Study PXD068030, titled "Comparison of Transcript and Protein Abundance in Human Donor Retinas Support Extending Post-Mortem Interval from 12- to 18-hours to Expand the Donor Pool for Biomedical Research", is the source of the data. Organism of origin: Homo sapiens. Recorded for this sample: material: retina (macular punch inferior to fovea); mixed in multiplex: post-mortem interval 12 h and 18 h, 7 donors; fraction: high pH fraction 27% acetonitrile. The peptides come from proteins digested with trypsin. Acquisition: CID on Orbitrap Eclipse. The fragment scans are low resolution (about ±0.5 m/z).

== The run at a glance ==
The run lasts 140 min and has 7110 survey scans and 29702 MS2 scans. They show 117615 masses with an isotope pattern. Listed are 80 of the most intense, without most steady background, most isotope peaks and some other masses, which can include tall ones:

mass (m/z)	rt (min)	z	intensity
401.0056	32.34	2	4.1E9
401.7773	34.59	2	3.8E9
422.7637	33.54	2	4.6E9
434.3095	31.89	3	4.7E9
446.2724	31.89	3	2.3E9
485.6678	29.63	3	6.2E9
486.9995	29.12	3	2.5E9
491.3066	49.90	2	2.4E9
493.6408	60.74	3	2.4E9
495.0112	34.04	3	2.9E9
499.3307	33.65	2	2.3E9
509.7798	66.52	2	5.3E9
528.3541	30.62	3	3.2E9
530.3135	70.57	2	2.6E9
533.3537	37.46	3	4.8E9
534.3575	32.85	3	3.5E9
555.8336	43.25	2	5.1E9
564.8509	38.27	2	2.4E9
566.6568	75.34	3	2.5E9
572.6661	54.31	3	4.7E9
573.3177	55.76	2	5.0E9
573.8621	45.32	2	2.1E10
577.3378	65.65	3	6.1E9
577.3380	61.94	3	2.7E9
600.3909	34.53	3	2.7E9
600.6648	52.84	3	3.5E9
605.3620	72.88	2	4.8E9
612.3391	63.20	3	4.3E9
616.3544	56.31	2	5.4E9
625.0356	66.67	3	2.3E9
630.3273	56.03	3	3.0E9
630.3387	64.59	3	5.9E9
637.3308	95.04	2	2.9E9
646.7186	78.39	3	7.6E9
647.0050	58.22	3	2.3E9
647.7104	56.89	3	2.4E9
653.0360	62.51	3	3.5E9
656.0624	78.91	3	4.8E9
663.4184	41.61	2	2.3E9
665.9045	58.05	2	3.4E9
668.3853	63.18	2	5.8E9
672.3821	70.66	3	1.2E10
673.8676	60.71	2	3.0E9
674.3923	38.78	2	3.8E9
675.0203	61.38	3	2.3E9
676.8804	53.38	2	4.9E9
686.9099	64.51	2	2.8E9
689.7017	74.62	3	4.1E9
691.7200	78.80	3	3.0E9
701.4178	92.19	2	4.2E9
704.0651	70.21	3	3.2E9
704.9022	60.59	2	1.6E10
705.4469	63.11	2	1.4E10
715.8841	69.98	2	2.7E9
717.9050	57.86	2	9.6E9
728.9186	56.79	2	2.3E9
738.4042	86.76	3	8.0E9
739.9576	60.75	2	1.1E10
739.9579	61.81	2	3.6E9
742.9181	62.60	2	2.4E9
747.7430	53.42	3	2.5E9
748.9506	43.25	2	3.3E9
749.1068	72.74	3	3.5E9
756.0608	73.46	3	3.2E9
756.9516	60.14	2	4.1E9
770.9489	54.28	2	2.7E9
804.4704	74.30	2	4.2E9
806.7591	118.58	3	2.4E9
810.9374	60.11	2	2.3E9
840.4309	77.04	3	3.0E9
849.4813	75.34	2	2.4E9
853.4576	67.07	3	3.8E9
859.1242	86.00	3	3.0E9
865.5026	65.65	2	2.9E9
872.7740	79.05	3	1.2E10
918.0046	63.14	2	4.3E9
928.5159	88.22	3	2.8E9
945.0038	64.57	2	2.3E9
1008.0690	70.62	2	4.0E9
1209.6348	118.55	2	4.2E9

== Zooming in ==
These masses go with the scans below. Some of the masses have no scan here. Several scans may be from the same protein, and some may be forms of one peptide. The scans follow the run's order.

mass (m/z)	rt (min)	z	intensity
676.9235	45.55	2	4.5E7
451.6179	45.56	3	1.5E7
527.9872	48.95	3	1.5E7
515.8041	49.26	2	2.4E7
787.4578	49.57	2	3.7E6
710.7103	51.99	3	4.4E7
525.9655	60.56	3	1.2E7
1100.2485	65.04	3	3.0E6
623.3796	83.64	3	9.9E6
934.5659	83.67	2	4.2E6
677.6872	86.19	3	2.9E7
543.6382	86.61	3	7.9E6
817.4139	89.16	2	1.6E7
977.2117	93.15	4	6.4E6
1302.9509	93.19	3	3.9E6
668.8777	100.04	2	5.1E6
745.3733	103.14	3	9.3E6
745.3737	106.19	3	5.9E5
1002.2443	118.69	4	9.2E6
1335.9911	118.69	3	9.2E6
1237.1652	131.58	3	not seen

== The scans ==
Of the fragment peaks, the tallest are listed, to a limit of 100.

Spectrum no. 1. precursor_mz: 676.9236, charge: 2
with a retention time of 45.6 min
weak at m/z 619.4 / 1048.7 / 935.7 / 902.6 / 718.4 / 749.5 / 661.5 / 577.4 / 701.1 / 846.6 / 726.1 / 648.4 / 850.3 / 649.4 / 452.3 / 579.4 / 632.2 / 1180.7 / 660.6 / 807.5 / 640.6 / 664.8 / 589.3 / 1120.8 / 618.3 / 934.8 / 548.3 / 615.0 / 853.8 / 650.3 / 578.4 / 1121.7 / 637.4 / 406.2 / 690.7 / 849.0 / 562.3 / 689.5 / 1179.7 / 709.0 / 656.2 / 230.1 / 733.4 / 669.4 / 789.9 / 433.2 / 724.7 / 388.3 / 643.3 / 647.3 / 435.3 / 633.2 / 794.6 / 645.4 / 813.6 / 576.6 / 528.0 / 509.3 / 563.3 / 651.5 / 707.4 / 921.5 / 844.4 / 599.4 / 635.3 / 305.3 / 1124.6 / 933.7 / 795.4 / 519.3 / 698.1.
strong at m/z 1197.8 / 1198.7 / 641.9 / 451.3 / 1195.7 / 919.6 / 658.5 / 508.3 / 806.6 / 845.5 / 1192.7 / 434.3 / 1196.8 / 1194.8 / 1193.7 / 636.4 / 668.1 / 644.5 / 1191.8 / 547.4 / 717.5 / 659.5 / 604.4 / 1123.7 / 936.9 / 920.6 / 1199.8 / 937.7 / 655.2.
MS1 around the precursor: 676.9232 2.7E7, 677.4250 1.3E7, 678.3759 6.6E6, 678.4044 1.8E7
Peptide: [TMTpro]-ELGLQGK[TMTpro] (confident, 98%)
Annotation:
451.3 → y1
508.3 → y2
636.4 → y3
749.5 → y4
806.6 → y5
919.6 → y6
434.3 → b1
547.4 → b2
604.4 → b3
717.5 → b4
845.5 → b5
902.6 → b6
619.4 → y3-NH3
406.2 → a1
519.3 → a2
689.5 → a4
668.1 → precursor-H2O(2+)
435.3 → b1 isotope
452.3 → y1 isotope
509.3 → y2 isotope
548.3 → b2 isotope
637.4 → y3 isotope
718.4 → b4 isotope
807.5 → y5 isotope
846.6 → b5 isotope
920.6 → y6 isotope

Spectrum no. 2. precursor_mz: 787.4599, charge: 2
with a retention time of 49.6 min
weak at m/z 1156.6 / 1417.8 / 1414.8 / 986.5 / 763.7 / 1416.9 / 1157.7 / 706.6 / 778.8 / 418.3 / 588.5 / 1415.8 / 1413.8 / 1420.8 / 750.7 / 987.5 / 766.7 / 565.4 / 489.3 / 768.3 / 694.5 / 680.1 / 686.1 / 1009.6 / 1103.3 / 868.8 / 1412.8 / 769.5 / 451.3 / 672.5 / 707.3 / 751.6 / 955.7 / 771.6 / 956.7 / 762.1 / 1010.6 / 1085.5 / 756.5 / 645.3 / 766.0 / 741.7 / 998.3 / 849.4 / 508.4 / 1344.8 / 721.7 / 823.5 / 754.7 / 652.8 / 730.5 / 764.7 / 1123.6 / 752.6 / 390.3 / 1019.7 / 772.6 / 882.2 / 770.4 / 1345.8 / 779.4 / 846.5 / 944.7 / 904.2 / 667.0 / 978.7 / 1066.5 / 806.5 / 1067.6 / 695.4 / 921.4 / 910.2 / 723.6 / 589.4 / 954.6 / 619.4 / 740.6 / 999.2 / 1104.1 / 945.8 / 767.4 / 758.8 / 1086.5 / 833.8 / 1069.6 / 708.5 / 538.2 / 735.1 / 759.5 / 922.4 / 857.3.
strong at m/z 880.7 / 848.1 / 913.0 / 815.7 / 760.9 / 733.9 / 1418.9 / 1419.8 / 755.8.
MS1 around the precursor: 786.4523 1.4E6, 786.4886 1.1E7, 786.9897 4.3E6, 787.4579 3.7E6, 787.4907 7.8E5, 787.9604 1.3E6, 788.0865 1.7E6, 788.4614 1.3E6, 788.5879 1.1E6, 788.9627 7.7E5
Peptide: [TMTpro]-IAVYEEGGK[TMTpro] (confident, 99%)
Annotation:
451.3 → y1
508.4 → y2
565.4 → y3
694.5 → y4
823.5 → y5
986.5 → y6
1085.5 → y7
1156.6 → y8
418.3 → b1
489.3 → b2
588.5 → b3
880.7 → b5
1009.6 → b6
1066.5 → b7
1123.6 → b8
390.3 → a1
778.8 → precursor-H2O(2+)
589.4 → b3 isotope
695.4 → y4 isotope
987.5 → y6 isotope
1010.6 → b6 isotope
1086.5 → y7 isotope
1157.7 → y8 isotope

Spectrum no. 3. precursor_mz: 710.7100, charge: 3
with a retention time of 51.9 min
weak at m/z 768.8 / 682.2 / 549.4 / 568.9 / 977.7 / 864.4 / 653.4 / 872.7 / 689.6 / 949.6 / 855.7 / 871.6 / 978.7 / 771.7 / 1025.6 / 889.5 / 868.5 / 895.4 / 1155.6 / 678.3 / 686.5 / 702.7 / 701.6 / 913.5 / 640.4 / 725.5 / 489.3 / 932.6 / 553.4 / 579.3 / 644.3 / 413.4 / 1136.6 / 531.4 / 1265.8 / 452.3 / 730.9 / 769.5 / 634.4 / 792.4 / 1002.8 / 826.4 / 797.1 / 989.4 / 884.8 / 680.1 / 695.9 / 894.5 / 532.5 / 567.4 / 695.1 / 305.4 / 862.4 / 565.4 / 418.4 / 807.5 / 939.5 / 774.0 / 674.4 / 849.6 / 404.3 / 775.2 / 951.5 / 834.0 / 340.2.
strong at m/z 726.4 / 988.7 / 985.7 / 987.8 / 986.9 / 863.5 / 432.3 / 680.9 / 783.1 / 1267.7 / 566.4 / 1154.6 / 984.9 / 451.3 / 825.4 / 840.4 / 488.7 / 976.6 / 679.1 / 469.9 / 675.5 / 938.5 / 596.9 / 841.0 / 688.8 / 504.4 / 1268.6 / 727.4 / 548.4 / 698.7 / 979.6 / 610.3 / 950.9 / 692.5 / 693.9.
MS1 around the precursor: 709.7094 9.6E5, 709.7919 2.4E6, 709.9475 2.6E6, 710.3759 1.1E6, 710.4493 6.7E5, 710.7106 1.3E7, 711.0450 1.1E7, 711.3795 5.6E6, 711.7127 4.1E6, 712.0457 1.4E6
Peptide: [TMTpro]-GTFSQLSELHC[Carbamidomethyl]DK[TMTpro] (confident, 99%)
Annotation:
451.3 → y1
566.4 → y2
726.4 → y3
863.5 → y4
432.3 → y4(2+)
976.6 → y5
553.4 → y6(2+)
596.9 → y7(2+)
653.4 → y8(2+)
610.3 → b3
825.4 → b5
938.5 → b6
469.9 → b6(2+)
1025.6 → b7
1154.6 → b8
1267.7 → b9
634.4 → b9(2+)
783.1 → b11(2+)
840.4 → b12(2+)
548.4 → y2-H2O
807.5 → b5-H2O
504.4 → b7-H2O(2+)
568.9 → b8-H2O(2+)
693.9 → b10-H2O(2+)
452.3 → y1 isotope
567.4 → y2 isotope
727.4 → y3 isotope
826.4 → b5 isotope
864.4 → y4 isotope
939.5 → b6 isotope
977.7 → y5 isotope
1155.6 → b8 isotope
1268.6 → b9 isotope

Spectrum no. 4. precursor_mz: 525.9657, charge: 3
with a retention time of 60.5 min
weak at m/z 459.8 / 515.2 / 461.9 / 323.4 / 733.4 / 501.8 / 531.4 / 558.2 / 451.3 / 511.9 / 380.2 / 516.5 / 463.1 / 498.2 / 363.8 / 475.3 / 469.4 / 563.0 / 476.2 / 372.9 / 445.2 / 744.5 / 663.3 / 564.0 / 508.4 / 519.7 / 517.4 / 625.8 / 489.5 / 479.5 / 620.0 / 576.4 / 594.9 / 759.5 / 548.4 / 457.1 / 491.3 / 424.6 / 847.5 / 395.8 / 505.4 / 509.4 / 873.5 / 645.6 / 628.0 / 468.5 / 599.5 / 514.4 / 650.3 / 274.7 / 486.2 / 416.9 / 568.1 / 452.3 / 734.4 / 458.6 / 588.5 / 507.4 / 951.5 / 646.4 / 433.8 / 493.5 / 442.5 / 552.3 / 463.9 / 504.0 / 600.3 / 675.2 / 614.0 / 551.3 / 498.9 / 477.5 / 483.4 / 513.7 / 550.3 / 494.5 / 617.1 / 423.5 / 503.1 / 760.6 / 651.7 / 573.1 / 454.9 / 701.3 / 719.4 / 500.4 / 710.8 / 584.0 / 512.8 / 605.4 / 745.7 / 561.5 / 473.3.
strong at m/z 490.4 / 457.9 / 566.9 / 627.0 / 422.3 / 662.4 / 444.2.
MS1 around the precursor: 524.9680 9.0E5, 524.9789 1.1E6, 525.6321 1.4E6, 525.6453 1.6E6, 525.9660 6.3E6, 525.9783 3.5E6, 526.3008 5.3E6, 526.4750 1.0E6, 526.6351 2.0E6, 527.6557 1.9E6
Peptide: [TMTpro]-GPITAVAFAPDGR (confident, 98%)
Annotation:
444.2 → y4
515.2 → y5
662.4 → y6
733.4 → y7
744.5 → b5
422.3 → b6(2+)
457.9 → b7(2+)
531.4 → b8(2+)
566.9 → b9(2+)
498.2 → y5-NH3
445.2 → y4 isotope
663.3 → y6 isotope
734.4 → y7 isotope
745.7 → b5 isotope

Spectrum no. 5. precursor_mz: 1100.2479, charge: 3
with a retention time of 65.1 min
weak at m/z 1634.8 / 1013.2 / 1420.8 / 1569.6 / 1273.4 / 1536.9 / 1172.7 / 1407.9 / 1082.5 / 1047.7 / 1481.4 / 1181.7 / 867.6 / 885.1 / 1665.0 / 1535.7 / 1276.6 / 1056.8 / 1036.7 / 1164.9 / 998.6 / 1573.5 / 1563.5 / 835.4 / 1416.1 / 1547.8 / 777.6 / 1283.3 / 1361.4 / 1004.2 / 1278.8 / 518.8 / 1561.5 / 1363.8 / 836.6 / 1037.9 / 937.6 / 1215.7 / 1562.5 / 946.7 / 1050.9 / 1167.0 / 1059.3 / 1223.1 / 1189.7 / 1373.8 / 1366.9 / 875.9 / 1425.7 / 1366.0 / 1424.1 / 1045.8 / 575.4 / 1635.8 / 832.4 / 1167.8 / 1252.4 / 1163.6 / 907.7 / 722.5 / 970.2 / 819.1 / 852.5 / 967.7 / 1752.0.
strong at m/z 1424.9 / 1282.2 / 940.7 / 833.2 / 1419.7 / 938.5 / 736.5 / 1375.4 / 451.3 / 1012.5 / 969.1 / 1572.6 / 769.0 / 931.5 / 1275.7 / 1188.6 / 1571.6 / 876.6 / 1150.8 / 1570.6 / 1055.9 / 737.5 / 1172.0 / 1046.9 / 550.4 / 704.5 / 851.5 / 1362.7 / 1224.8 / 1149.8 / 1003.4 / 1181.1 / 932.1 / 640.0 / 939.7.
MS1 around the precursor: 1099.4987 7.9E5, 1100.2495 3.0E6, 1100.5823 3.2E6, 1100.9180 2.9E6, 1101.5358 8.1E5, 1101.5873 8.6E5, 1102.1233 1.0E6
Peptide: [TMTpro]-K[TMTpro]VAELEEEQSQGSSSYSDWVK[TMTpro] (confident, 99%)
Annotation:
451.3 → y1
550.4 → y2
736.5 → y3
851.5 → y4
938.5 → y5
1188.6 → y7
1275.7 → y8
1362.7 → y9
1419.7 → y10
1547.8 → y11
1634.8 → y12
946.7 → y14(2+)
907.7 → b3
1036.7 → b4
518.8 → b4(2+)
1149.8 → b5
575.4 → b5(2+)
1278.8 → b6
640.0 → b6(2+)
1407.9 → b7
704.5 → b7(2+)
1536.9 → b8
769.0 → b8(2+)
1665.0 → b9
833.2 → b9(2+)
1752.0 → b10
876.6 → b10(2+)
940.7 → b11(2+)
969.1 → b12(2+)
1012.5 → b13(2+)
1181.1 → b16(2+)
1224.8 → b17(2+)
1282.2 → b18(2+)
1375.4 → b19(2+)
1424.9 → b20(2+)
937.6 → y14-H2O(2+)
1223.1 → y19-H2O(2+)
867.6 → b10-H2O(2+)
1215.7 → b17-H2O(2+)
852.5 → y4 isotope
939.7 → y5 isotope
1189.7 → y7 isotope
1276.6 → y8 isotope
1363.8 → y9 isotope
1420.8 → y10 isotope
1635.8 → y12 isotope

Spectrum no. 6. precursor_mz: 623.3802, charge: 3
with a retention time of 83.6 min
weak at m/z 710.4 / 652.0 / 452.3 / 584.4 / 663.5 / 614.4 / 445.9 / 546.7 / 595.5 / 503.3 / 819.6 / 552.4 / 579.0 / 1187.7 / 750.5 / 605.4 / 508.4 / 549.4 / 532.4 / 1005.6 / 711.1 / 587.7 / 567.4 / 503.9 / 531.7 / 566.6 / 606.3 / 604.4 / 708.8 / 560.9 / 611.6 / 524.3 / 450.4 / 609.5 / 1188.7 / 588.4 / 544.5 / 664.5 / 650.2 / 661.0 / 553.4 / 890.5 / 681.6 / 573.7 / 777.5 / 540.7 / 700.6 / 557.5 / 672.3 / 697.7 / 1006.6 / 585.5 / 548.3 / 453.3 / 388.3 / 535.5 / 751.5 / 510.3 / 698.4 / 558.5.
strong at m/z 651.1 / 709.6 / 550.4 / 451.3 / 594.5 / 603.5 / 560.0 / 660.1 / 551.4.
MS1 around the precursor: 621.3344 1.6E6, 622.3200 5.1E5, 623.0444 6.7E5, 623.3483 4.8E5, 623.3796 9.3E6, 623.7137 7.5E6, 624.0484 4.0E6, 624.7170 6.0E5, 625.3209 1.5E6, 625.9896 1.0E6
Peptide: [TMTpro]-ETELLDLSLVK[TMTpro] (confident, 99%)
Annotation:
451.3 → y1
550.4 → y2
663.5 → y3
750.5 → y4
546.7 → y7(2+)
445.9 → b5(2+)
1005.6 → b6
503.3 → b6(2+)
560.0 → b7(2+)
660.1 → b9(2+)
709.6 → b10(2+)
532.4 → y2-H2O
594.5 → b8-H2O(2+)
651.1 → b9-H2O(2+)
452.3 → y1 isotope
551.4 → y2 isotope
751.5 → y4 isotope
1006.6 → b6 isotope

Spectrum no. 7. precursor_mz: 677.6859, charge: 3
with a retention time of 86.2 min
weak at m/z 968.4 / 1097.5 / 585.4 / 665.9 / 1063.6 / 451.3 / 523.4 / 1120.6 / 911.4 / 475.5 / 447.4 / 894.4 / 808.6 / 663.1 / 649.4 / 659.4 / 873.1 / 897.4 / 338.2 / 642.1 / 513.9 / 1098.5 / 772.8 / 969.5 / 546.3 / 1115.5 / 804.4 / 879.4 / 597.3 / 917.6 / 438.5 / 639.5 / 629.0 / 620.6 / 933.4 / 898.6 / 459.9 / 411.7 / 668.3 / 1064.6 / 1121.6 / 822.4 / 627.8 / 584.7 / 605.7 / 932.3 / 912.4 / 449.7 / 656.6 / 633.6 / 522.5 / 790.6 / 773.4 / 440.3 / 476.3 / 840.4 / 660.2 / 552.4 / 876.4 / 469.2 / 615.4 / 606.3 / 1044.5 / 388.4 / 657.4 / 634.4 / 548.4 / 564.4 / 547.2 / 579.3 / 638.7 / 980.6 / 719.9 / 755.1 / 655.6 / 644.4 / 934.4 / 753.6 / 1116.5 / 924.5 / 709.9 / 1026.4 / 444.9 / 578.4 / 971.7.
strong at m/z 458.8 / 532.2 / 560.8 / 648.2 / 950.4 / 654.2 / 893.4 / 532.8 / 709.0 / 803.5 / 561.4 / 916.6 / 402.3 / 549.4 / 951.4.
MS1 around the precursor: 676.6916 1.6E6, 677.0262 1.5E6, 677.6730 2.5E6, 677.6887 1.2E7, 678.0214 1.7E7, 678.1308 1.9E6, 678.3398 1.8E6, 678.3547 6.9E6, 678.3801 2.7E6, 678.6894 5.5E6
Peptide: [TMTpro]-LQEEEEESNTSK[TMTpro] (leaning, 70%)
Annotation:
451.3 → y1
753.6 → y4
840.4 → y5
546.3 → b2
532.2 → b6(2+)
916.6 → b5-NH3
547.2 → b2 isotope
917.6 → b5-NH3 isotope

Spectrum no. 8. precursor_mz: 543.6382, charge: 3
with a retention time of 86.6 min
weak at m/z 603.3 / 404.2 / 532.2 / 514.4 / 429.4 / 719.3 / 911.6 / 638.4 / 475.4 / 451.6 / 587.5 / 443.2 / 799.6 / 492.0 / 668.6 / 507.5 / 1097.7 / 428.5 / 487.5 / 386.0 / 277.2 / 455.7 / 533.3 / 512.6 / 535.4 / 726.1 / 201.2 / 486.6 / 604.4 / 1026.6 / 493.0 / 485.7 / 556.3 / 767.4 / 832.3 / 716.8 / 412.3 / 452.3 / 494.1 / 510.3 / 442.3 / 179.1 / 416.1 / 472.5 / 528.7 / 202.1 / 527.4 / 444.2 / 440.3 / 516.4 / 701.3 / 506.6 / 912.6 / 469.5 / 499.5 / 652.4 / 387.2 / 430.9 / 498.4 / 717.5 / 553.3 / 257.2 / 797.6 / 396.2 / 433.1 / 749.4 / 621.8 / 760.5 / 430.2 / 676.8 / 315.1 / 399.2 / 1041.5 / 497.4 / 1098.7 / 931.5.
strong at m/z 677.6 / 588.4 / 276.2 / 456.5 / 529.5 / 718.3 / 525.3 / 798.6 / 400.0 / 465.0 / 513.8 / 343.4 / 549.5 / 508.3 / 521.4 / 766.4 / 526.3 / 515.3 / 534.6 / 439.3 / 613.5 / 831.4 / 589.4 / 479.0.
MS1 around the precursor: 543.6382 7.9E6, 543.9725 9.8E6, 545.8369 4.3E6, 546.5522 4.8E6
Peptide: [TMTpro]-AVLPLLDAQQPC[Carbamidomethyl] (confident, 99%)
Annotation:
179.1 → y1
276.2 → y2
404.2 → y3
532.2 → y4
603.3 → y5
718.3 → y6
831.4 → y7
1041.5 → y9
475.4 → b2
588.4 → b3
343.4 → b4(2+)
798.6 → b5
400.0 → b5(2+)
911.6 → b6
456.5 → b6(2+)
1026.6 → b7
513.8 → b7(2+)
1097.7 → b8
549.5 → b8(2+)
613.5 → b9(2+)
677.6 → b10(2+)
668.6 → b10-H2O(2+)
589.4 → b3 isotope
719.3 → y6 isotope
799.6 → b5 isotope
832.3 → y7 isotope
912.6 → b6 isotope
1098.7 → b8 isotope

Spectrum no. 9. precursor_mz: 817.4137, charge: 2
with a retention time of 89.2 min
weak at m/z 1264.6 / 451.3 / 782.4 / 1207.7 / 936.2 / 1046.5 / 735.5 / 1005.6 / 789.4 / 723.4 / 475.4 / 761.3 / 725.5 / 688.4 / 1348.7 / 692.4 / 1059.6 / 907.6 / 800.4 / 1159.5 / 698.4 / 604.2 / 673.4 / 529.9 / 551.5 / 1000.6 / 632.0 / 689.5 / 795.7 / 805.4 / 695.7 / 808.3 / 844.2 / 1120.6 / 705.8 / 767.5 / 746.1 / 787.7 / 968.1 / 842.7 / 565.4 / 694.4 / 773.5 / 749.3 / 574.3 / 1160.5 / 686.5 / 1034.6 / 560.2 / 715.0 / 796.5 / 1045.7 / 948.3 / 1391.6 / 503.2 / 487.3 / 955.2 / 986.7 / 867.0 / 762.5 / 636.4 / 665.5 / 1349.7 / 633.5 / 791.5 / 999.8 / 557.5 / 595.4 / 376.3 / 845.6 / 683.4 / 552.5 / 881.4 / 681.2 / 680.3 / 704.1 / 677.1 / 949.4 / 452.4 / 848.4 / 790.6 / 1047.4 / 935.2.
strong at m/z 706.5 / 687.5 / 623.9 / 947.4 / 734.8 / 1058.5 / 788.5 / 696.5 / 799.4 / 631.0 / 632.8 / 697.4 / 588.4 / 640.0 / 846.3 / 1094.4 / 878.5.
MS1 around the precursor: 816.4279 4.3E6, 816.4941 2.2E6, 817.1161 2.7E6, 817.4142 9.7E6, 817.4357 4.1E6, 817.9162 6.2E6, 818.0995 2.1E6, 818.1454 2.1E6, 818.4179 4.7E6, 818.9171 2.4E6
Peptide: [TMTpro]-AVLVTGC[Carbamidomethyl]DSGFGF (confident, 99%)
Annotation:
846.3 → y8
947.4 → y9
1046.5 → y10
1159.5 → y11
376.3 → b1
475.4 → b2
588.4 → b3
687.5 → b4
788.5 → b5
845.6 → b6
1005.6 → b7
1120.6 → b8
1207.7 → b9
1264.6 → b10
688.4 → b4 isotope
948.3 → y9 isotope
1047.4 → y10 isotope
1160.5 → y11 isotope

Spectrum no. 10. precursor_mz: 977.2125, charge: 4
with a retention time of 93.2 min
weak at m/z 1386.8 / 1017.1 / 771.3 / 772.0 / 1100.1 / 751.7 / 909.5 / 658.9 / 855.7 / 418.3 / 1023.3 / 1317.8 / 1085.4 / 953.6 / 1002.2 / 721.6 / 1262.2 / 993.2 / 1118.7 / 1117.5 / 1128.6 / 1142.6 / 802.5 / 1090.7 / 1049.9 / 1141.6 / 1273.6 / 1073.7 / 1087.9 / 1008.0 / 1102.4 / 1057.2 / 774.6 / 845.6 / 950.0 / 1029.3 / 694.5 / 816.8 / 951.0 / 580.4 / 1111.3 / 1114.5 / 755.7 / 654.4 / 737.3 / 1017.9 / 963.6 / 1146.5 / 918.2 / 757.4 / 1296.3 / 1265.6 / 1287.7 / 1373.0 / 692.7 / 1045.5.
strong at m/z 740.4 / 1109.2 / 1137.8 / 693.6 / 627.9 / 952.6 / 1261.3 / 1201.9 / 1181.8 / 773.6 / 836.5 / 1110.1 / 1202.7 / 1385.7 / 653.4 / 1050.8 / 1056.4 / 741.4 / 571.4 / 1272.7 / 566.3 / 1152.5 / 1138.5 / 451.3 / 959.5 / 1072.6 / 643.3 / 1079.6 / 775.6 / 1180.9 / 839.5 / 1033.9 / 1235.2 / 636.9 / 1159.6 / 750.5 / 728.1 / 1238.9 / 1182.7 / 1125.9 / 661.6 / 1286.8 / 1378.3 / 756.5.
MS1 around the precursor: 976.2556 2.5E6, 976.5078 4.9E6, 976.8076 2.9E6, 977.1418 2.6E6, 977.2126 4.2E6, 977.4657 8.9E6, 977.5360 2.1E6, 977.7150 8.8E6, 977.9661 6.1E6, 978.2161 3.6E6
Peptide: [TMTpro]-VFDAGDYSLLC[Carbamidomethyl]SGPSEN[Deamidated]GQTWTGGDFVSSDK[TMTpro] (fairly confident, 95%)
Annotation:
451.3 → y1
566.3 → y2
653.4 → y3
740.4 → y4
839.5 → y5
802.5 → y12(2+)
952.6 → y15(2+)
1017.1 → y16(2+)
1109.2 → y18(2+)
1137.8 → y19(2+)
1261.3 → y21(2+)
1317.8 → y22(2+)
737.3 → b4
909.5 → b6
1072.6 → b7
1159.6 → b8
1272.7 → b9
1385.7 → b10
693.6 → b10(2+)
773.6 → b11(2+)
1002.2 → b16(2+)
1141.6 → b8-H2O or y8-NH3
654.4 → y3 isotope
741.4 → y4 isotope
1073.7 → b7 isotope
1273.6 → b9 isotope
1386.8 → b10 isotope

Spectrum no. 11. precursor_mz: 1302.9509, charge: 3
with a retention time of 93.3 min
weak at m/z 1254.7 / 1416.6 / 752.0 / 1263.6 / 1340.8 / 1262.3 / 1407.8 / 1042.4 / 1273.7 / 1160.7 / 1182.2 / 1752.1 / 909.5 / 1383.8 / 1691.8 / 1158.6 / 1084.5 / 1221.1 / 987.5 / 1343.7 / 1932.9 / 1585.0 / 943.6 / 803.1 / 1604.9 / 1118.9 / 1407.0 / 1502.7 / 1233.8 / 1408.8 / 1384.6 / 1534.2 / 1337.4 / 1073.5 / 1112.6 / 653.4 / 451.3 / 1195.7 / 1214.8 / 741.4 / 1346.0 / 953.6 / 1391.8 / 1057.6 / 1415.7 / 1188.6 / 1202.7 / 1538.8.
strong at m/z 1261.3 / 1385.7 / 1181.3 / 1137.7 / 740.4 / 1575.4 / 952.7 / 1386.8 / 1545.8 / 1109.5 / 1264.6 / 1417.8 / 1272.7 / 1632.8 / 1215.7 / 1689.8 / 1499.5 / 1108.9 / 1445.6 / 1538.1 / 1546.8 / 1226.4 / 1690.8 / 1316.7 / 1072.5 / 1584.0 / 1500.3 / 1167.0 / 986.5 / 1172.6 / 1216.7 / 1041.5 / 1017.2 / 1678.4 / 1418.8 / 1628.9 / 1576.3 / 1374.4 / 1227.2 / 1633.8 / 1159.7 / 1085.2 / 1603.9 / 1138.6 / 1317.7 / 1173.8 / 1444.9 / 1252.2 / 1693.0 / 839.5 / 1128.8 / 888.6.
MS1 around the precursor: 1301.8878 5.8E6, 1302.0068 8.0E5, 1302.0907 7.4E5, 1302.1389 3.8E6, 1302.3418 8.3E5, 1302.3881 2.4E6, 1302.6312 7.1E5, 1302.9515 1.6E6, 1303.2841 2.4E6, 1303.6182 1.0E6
Peptide: [TMTpro]-VFDAGDYSLLC[Carbamidomethyl]SGPSEN[Deamidated]GQTWTGGDFVSSDK[TMTpro] picked at isotope +1 (fairly confident, 85%); [TMTpro]-VFDAGDYSLLC[Carbamidomethyl]SGPSENGQ[Deamidated]TWTGGDFVSSDK[TMTpro] picked at isotope +1 (doubtful, 5%)
Annotation for the leading candidate:
451.3 → y1
653.4 → y3
740.4 → y4
839.5 → y5
986.5 → y6
1158.6 → y8
1215.7 → y9
1316.7 → y10
1502.7 → y11
752.0 → y11(2+)
1603.9 → y12
952.7 → y15(2+)
1017.2 → y16(2+)
1108.9 → y18(2+)
1137.7 → y19(2+)
1181.3 → y20(2+)
1261.3 → y21(2+)
1374.4 → y23(2+)
1417.8 → y24(2+)
1499.5 → y25(2+)
1678.4 → y29(2+)
1752.1 → y30(2+)
909.5 → b6
1072.5 → b7
1159.7 → b8
1272.7 → b9
1385.7 → b10
1545.8 → b11
1632.8 → b12
1689.8 → b13
1202.7 → b20(2+)
1534.2 → b26(2+)
1584.0 → b27(2+)
1084.5 → y7-NH3
1252.2 → y21-H2O(2+)
1254.7 → b9-H2O
1337.4 → b22-H2O(2+)
741.4 → y4 isotope
987.5 → y6 isotope
1073.5 → b7 isotope
1160.7 → b8 isotope
1216.7 → y9 isotope
1273.7 → b9 isotope
1386.8 → b10 isotope
1546.8 → b11 isotope
1604.9 → y12 isotope
1633.8 → b12 isotope
1690.8 → b13 isotope

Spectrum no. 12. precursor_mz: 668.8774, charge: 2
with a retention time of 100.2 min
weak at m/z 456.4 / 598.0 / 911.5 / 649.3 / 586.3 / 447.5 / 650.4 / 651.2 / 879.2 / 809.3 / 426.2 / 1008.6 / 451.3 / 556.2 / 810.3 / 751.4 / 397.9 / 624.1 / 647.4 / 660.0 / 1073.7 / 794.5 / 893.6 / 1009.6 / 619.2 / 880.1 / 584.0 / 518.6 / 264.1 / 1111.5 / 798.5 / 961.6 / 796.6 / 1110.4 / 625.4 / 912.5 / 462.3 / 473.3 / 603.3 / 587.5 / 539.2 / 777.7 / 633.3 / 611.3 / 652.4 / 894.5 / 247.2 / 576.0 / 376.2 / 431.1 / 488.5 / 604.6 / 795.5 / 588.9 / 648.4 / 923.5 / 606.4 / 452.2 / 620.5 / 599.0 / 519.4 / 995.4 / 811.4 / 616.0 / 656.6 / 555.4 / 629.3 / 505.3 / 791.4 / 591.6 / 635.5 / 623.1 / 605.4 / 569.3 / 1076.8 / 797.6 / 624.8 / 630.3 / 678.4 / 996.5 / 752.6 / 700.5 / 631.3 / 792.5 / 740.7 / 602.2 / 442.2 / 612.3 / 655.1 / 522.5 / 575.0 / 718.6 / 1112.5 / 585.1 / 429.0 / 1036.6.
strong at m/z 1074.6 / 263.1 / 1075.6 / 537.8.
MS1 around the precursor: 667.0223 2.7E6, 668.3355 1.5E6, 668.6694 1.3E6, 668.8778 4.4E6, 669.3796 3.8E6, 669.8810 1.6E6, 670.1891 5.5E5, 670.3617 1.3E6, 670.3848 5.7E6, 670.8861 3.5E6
Peptide: [TMTpro]-APLPDLYPF (confident, 99%)
Annotation:
263.1 → y2
426.2 → y3
751.4 → y6
961.6 → y8
473.3 → b2
586.3 → b3
798.5 → b5
911.5 → b6
1074.6 → b7
893.6 → b6-H2O
660.0 → precursor-H2O(2+)
587.5 → b3 isotope
894.5 → b6-H2O isotope
912.5 → b6 isotope
1075.6 → b7 isotope

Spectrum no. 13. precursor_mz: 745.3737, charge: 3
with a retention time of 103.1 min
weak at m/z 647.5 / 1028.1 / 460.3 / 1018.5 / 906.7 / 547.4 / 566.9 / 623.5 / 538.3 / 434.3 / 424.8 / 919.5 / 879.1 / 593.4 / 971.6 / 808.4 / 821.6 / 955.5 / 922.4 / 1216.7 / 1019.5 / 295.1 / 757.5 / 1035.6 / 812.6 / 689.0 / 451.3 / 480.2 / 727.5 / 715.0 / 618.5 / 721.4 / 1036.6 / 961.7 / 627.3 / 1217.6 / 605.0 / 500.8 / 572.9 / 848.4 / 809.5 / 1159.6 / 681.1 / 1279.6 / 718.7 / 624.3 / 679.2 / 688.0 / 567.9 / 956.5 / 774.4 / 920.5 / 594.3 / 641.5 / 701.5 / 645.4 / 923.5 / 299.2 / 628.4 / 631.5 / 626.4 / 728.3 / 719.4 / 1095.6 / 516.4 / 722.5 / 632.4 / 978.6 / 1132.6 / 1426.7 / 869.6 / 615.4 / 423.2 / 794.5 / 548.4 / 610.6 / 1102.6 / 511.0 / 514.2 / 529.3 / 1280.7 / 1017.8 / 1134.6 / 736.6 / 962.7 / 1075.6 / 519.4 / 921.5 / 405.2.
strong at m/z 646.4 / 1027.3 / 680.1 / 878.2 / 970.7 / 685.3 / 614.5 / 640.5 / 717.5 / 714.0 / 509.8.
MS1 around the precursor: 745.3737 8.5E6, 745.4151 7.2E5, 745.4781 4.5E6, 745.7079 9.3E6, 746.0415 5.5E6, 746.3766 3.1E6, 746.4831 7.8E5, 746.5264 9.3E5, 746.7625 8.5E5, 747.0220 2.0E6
Peptide: [TMTpro]-QDGNEAVGGFFSQIGQLY (fairly confident, 90%)
Annotation:
295.1 → y2
480.2 → y4
593.4 → y5
721.4 → y6
808.4 → y7
955.5 → y8
1159.6 → y10
1216.7 → y11
848.4 → b5
919.5 → b6
460.3 → b6(2+)
1018.5 → b7
509.8 → b7(2+)
538.3 → b8(2+)
566.9 → b9(2+)
1279.6 → b10
640.5 → b10(2+)
714.0 → b11(2+)
757.5 → b12(2+)
821.6 → b13(2+)
878.2 → b14(2+)
906.7 → b15(2+)
970.7 → b16(2+)
1027.3 → b17(2+)
594.3 → y5 isotope
722.5 → y6 isotope
809.5 → y7 isotope
920.5 → b6 isotope
956.5 → y8 isotope
1019.5 → b7 isotope
1217.6 → y11 isotope
1280.7 → b10 isotope

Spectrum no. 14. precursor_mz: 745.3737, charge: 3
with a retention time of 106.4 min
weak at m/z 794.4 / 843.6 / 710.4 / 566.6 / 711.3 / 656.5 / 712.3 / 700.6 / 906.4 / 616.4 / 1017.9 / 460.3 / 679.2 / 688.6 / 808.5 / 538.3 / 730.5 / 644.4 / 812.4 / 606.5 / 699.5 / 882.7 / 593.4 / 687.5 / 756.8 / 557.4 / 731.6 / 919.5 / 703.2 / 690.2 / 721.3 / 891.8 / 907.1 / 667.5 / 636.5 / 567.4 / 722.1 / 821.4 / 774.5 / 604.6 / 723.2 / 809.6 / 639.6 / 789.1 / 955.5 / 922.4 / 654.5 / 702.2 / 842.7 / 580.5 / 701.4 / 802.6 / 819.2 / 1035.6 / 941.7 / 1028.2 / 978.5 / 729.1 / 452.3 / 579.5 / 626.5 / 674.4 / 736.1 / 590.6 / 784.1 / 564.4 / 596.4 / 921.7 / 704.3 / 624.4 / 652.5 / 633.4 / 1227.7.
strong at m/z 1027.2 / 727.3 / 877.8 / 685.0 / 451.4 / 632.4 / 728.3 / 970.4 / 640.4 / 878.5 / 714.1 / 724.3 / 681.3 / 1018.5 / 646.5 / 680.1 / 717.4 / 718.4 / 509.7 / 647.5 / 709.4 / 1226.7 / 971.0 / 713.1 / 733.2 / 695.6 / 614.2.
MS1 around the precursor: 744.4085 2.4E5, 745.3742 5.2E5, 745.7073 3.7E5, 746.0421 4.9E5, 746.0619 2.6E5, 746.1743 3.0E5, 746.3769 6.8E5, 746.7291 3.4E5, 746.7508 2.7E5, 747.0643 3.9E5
Same precursor as scan 13, but 3 min later. Recurring here: scan 13's b13(2+), b14(2+), b15(2+), b17(2+), y5, y6, y7 and y8.
Peptide: [TMTpro]-QDGNEAVGGFFSQIGQLY (fairly confident, 90%)
Annotation:
593.4 → y5
721.3 → y6
808.5 → y7
955.5 → y8
919.5 → b6
1018.5 → b7
640.4 → b10(2+)
714.1 → b11(2+)
821.4 → b13(2+)
877.8 → b14(2+)
906.4 → b15(2+)
1027.2 → b17(2+)

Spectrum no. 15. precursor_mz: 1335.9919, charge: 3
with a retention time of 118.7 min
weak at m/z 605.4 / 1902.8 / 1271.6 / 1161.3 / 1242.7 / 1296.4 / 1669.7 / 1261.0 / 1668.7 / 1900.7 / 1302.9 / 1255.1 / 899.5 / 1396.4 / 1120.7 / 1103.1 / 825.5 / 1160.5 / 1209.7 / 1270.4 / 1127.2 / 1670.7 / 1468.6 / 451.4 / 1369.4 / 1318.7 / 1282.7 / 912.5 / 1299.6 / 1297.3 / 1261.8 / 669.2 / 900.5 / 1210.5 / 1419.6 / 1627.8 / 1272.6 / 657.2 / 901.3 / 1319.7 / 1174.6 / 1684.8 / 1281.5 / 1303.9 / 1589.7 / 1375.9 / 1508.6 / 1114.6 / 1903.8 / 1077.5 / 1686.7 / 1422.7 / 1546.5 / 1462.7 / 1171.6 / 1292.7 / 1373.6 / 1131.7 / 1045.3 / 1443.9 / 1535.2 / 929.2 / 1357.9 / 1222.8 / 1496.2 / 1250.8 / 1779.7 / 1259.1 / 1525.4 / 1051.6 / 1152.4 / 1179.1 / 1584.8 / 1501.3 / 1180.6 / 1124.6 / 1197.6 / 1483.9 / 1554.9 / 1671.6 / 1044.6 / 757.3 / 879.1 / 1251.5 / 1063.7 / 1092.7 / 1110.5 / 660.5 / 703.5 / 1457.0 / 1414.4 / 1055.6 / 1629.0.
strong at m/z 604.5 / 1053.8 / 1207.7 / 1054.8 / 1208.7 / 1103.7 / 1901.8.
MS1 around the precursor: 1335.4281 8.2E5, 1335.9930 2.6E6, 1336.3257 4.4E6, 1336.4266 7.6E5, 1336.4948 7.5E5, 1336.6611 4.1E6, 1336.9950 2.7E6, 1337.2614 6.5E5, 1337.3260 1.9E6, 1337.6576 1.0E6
Peptide: [Acetyl]-MDGVAEFSEYVSETVDVPSPFDLLEPPTSGGFLK[TMTpro] (fairly confident, 90%)
Annotation:
451.4 → y1
825.5 → y5
912.5 → y6
1207.7 → y9
604.5 → y9(2+)
1053.8 → y17(2+)
1103.1 → y18(2+)
1160.5 → y19(2+)
1171.6 → b10
1270.4 → b11
1686.7 → b15
1900.7 → b17
1318.7 → y10-H2O
1468.6 → b13-H2O
1668.7 → b15-H2O
1208.7 → y9 isotope
1669.7 → b15-H2O isotope

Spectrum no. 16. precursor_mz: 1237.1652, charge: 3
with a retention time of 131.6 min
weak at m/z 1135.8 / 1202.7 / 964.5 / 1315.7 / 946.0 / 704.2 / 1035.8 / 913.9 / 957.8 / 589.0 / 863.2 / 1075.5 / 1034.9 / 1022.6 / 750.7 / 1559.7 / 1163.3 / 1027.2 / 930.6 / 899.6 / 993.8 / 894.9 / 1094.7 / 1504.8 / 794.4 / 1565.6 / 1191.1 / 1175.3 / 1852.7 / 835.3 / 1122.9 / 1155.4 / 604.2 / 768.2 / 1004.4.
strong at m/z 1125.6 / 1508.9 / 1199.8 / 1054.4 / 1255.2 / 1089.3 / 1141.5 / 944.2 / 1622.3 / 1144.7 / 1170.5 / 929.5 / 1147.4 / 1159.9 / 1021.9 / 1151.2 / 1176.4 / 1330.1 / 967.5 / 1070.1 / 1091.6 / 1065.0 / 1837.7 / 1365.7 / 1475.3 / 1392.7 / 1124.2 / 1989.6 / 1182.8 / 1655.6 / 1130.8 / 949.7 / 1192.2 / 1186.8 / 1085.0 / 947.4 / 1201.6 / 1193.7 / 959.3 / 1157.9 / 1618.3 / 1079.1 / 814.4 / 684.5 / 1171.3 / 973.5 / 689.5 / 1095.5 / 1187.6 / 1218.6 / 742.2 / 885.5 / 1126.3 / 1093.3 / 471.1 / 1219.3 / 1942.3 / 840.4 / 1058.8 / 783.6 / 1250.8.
Peptide: no peptide assigned

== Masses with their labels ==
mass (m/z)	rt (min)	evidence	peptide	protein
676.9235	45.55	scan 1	[TMTpro]-ELGLQGK[TMTpro]	MAP1A
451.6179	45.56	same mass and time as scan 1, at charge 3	[TMTpro]-ELGLQGK[TMTpro]	MAP1A
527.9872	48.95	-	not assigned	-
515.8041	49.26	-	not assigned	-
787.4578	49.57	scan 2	[TMTpro]-IAVYEEGGK[TMTpro]	PLCB1
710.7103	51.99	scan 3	[TMTpro]-GTFSQLSELHC[Carbamidomethyl]DK[TMTpro]	HBD (or a close relative)
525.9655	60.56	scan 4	[TMTpro]-GPITAVAFAPDGR	WDR7
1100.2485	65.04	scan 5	[TMTpro]-K[TMTpro]VAELEEEQSQGSSSYSDWVK[TMTpro]	MAP1A
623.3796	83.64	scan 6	[TMTpro]-ETELLDLSLVK[TMTpro]	PLCB1
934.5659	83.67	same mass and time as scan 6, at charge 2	[TMTpro]-ETELLDLSLVK[TMTpro]	PLCB1
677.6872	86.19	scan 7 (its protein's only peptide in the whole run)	[TMTpro]-LQEEEEESNTSK[TMTpro] (uncertain)	FLVCR2, if the peptide is right (rests on one peptide)
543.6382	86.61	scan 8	[TMTpro]-AVLPLLDAQQPC[Carbamidomethyl]	TWF2
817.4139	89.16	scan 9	[TMTpro]-AVLVTGC[Carbamidomethyl]DSGFGF	BDH1
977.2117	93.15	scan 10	[TMTpro]-VFDAGDYSLLC[Carbamidomethyl]SGPSEN[Deamidated]GQTWTGGDFVSSDK[TMTpro]	WDR7
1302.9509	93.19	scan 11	[TMTpro]-VFDAGDYSLLC[Carbamidomethyl]SGPSEN[Deamidated]GQTWTGGDFVSSDK[TMTpro] picked at isotope +1	WDR7
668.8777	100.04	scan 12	[TMTpro]-APLPDLYPF	DDX17
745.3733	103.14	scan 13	[TMTpro]-QDGNEAVGGFFSQIGQLY	NIPSNAP2
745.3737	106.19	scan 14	[TMTpro]-QDGNEAVGGFFSQIGQLY	NIPSNAP2
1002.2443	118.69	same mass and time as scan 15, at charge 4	[Acetyl]-MDGVAEFSEYVSETVDVPSPFDLLEPPTSGGFLK[TMTpro]	MAP1A
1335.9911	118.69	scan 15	[Acetyl]-MDGVAEFSEYVSETVDVPSPFDLLEPPTSGGFLK[TMTpro]	MAP1A
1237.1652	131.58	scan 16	not assigned	-

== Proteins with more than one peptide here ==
- Scans 1, 5 and 15: 3 peptides of Microtubule-associated protein 1A (MAP1A, P78559). These scans cover residues 1-34, 105-125 and 703-709 of its 2803 residues.
- Scans 2 and 6: 2 peptides of 1-phosphatidylinositol 4,5-bisphosphate phosphodiesterase beta-1 (PLCB1, Q9NQ66). These scans cover residues 60-70 and 747-755 of its 1216 residues.
- Scans 4, 10 and 11: 2 peptides of WD repeat-containing protein 7 (WDR7, Q9Y4E6). These scans cover residues 240-270 and 1395-1407 of its 1490 residues.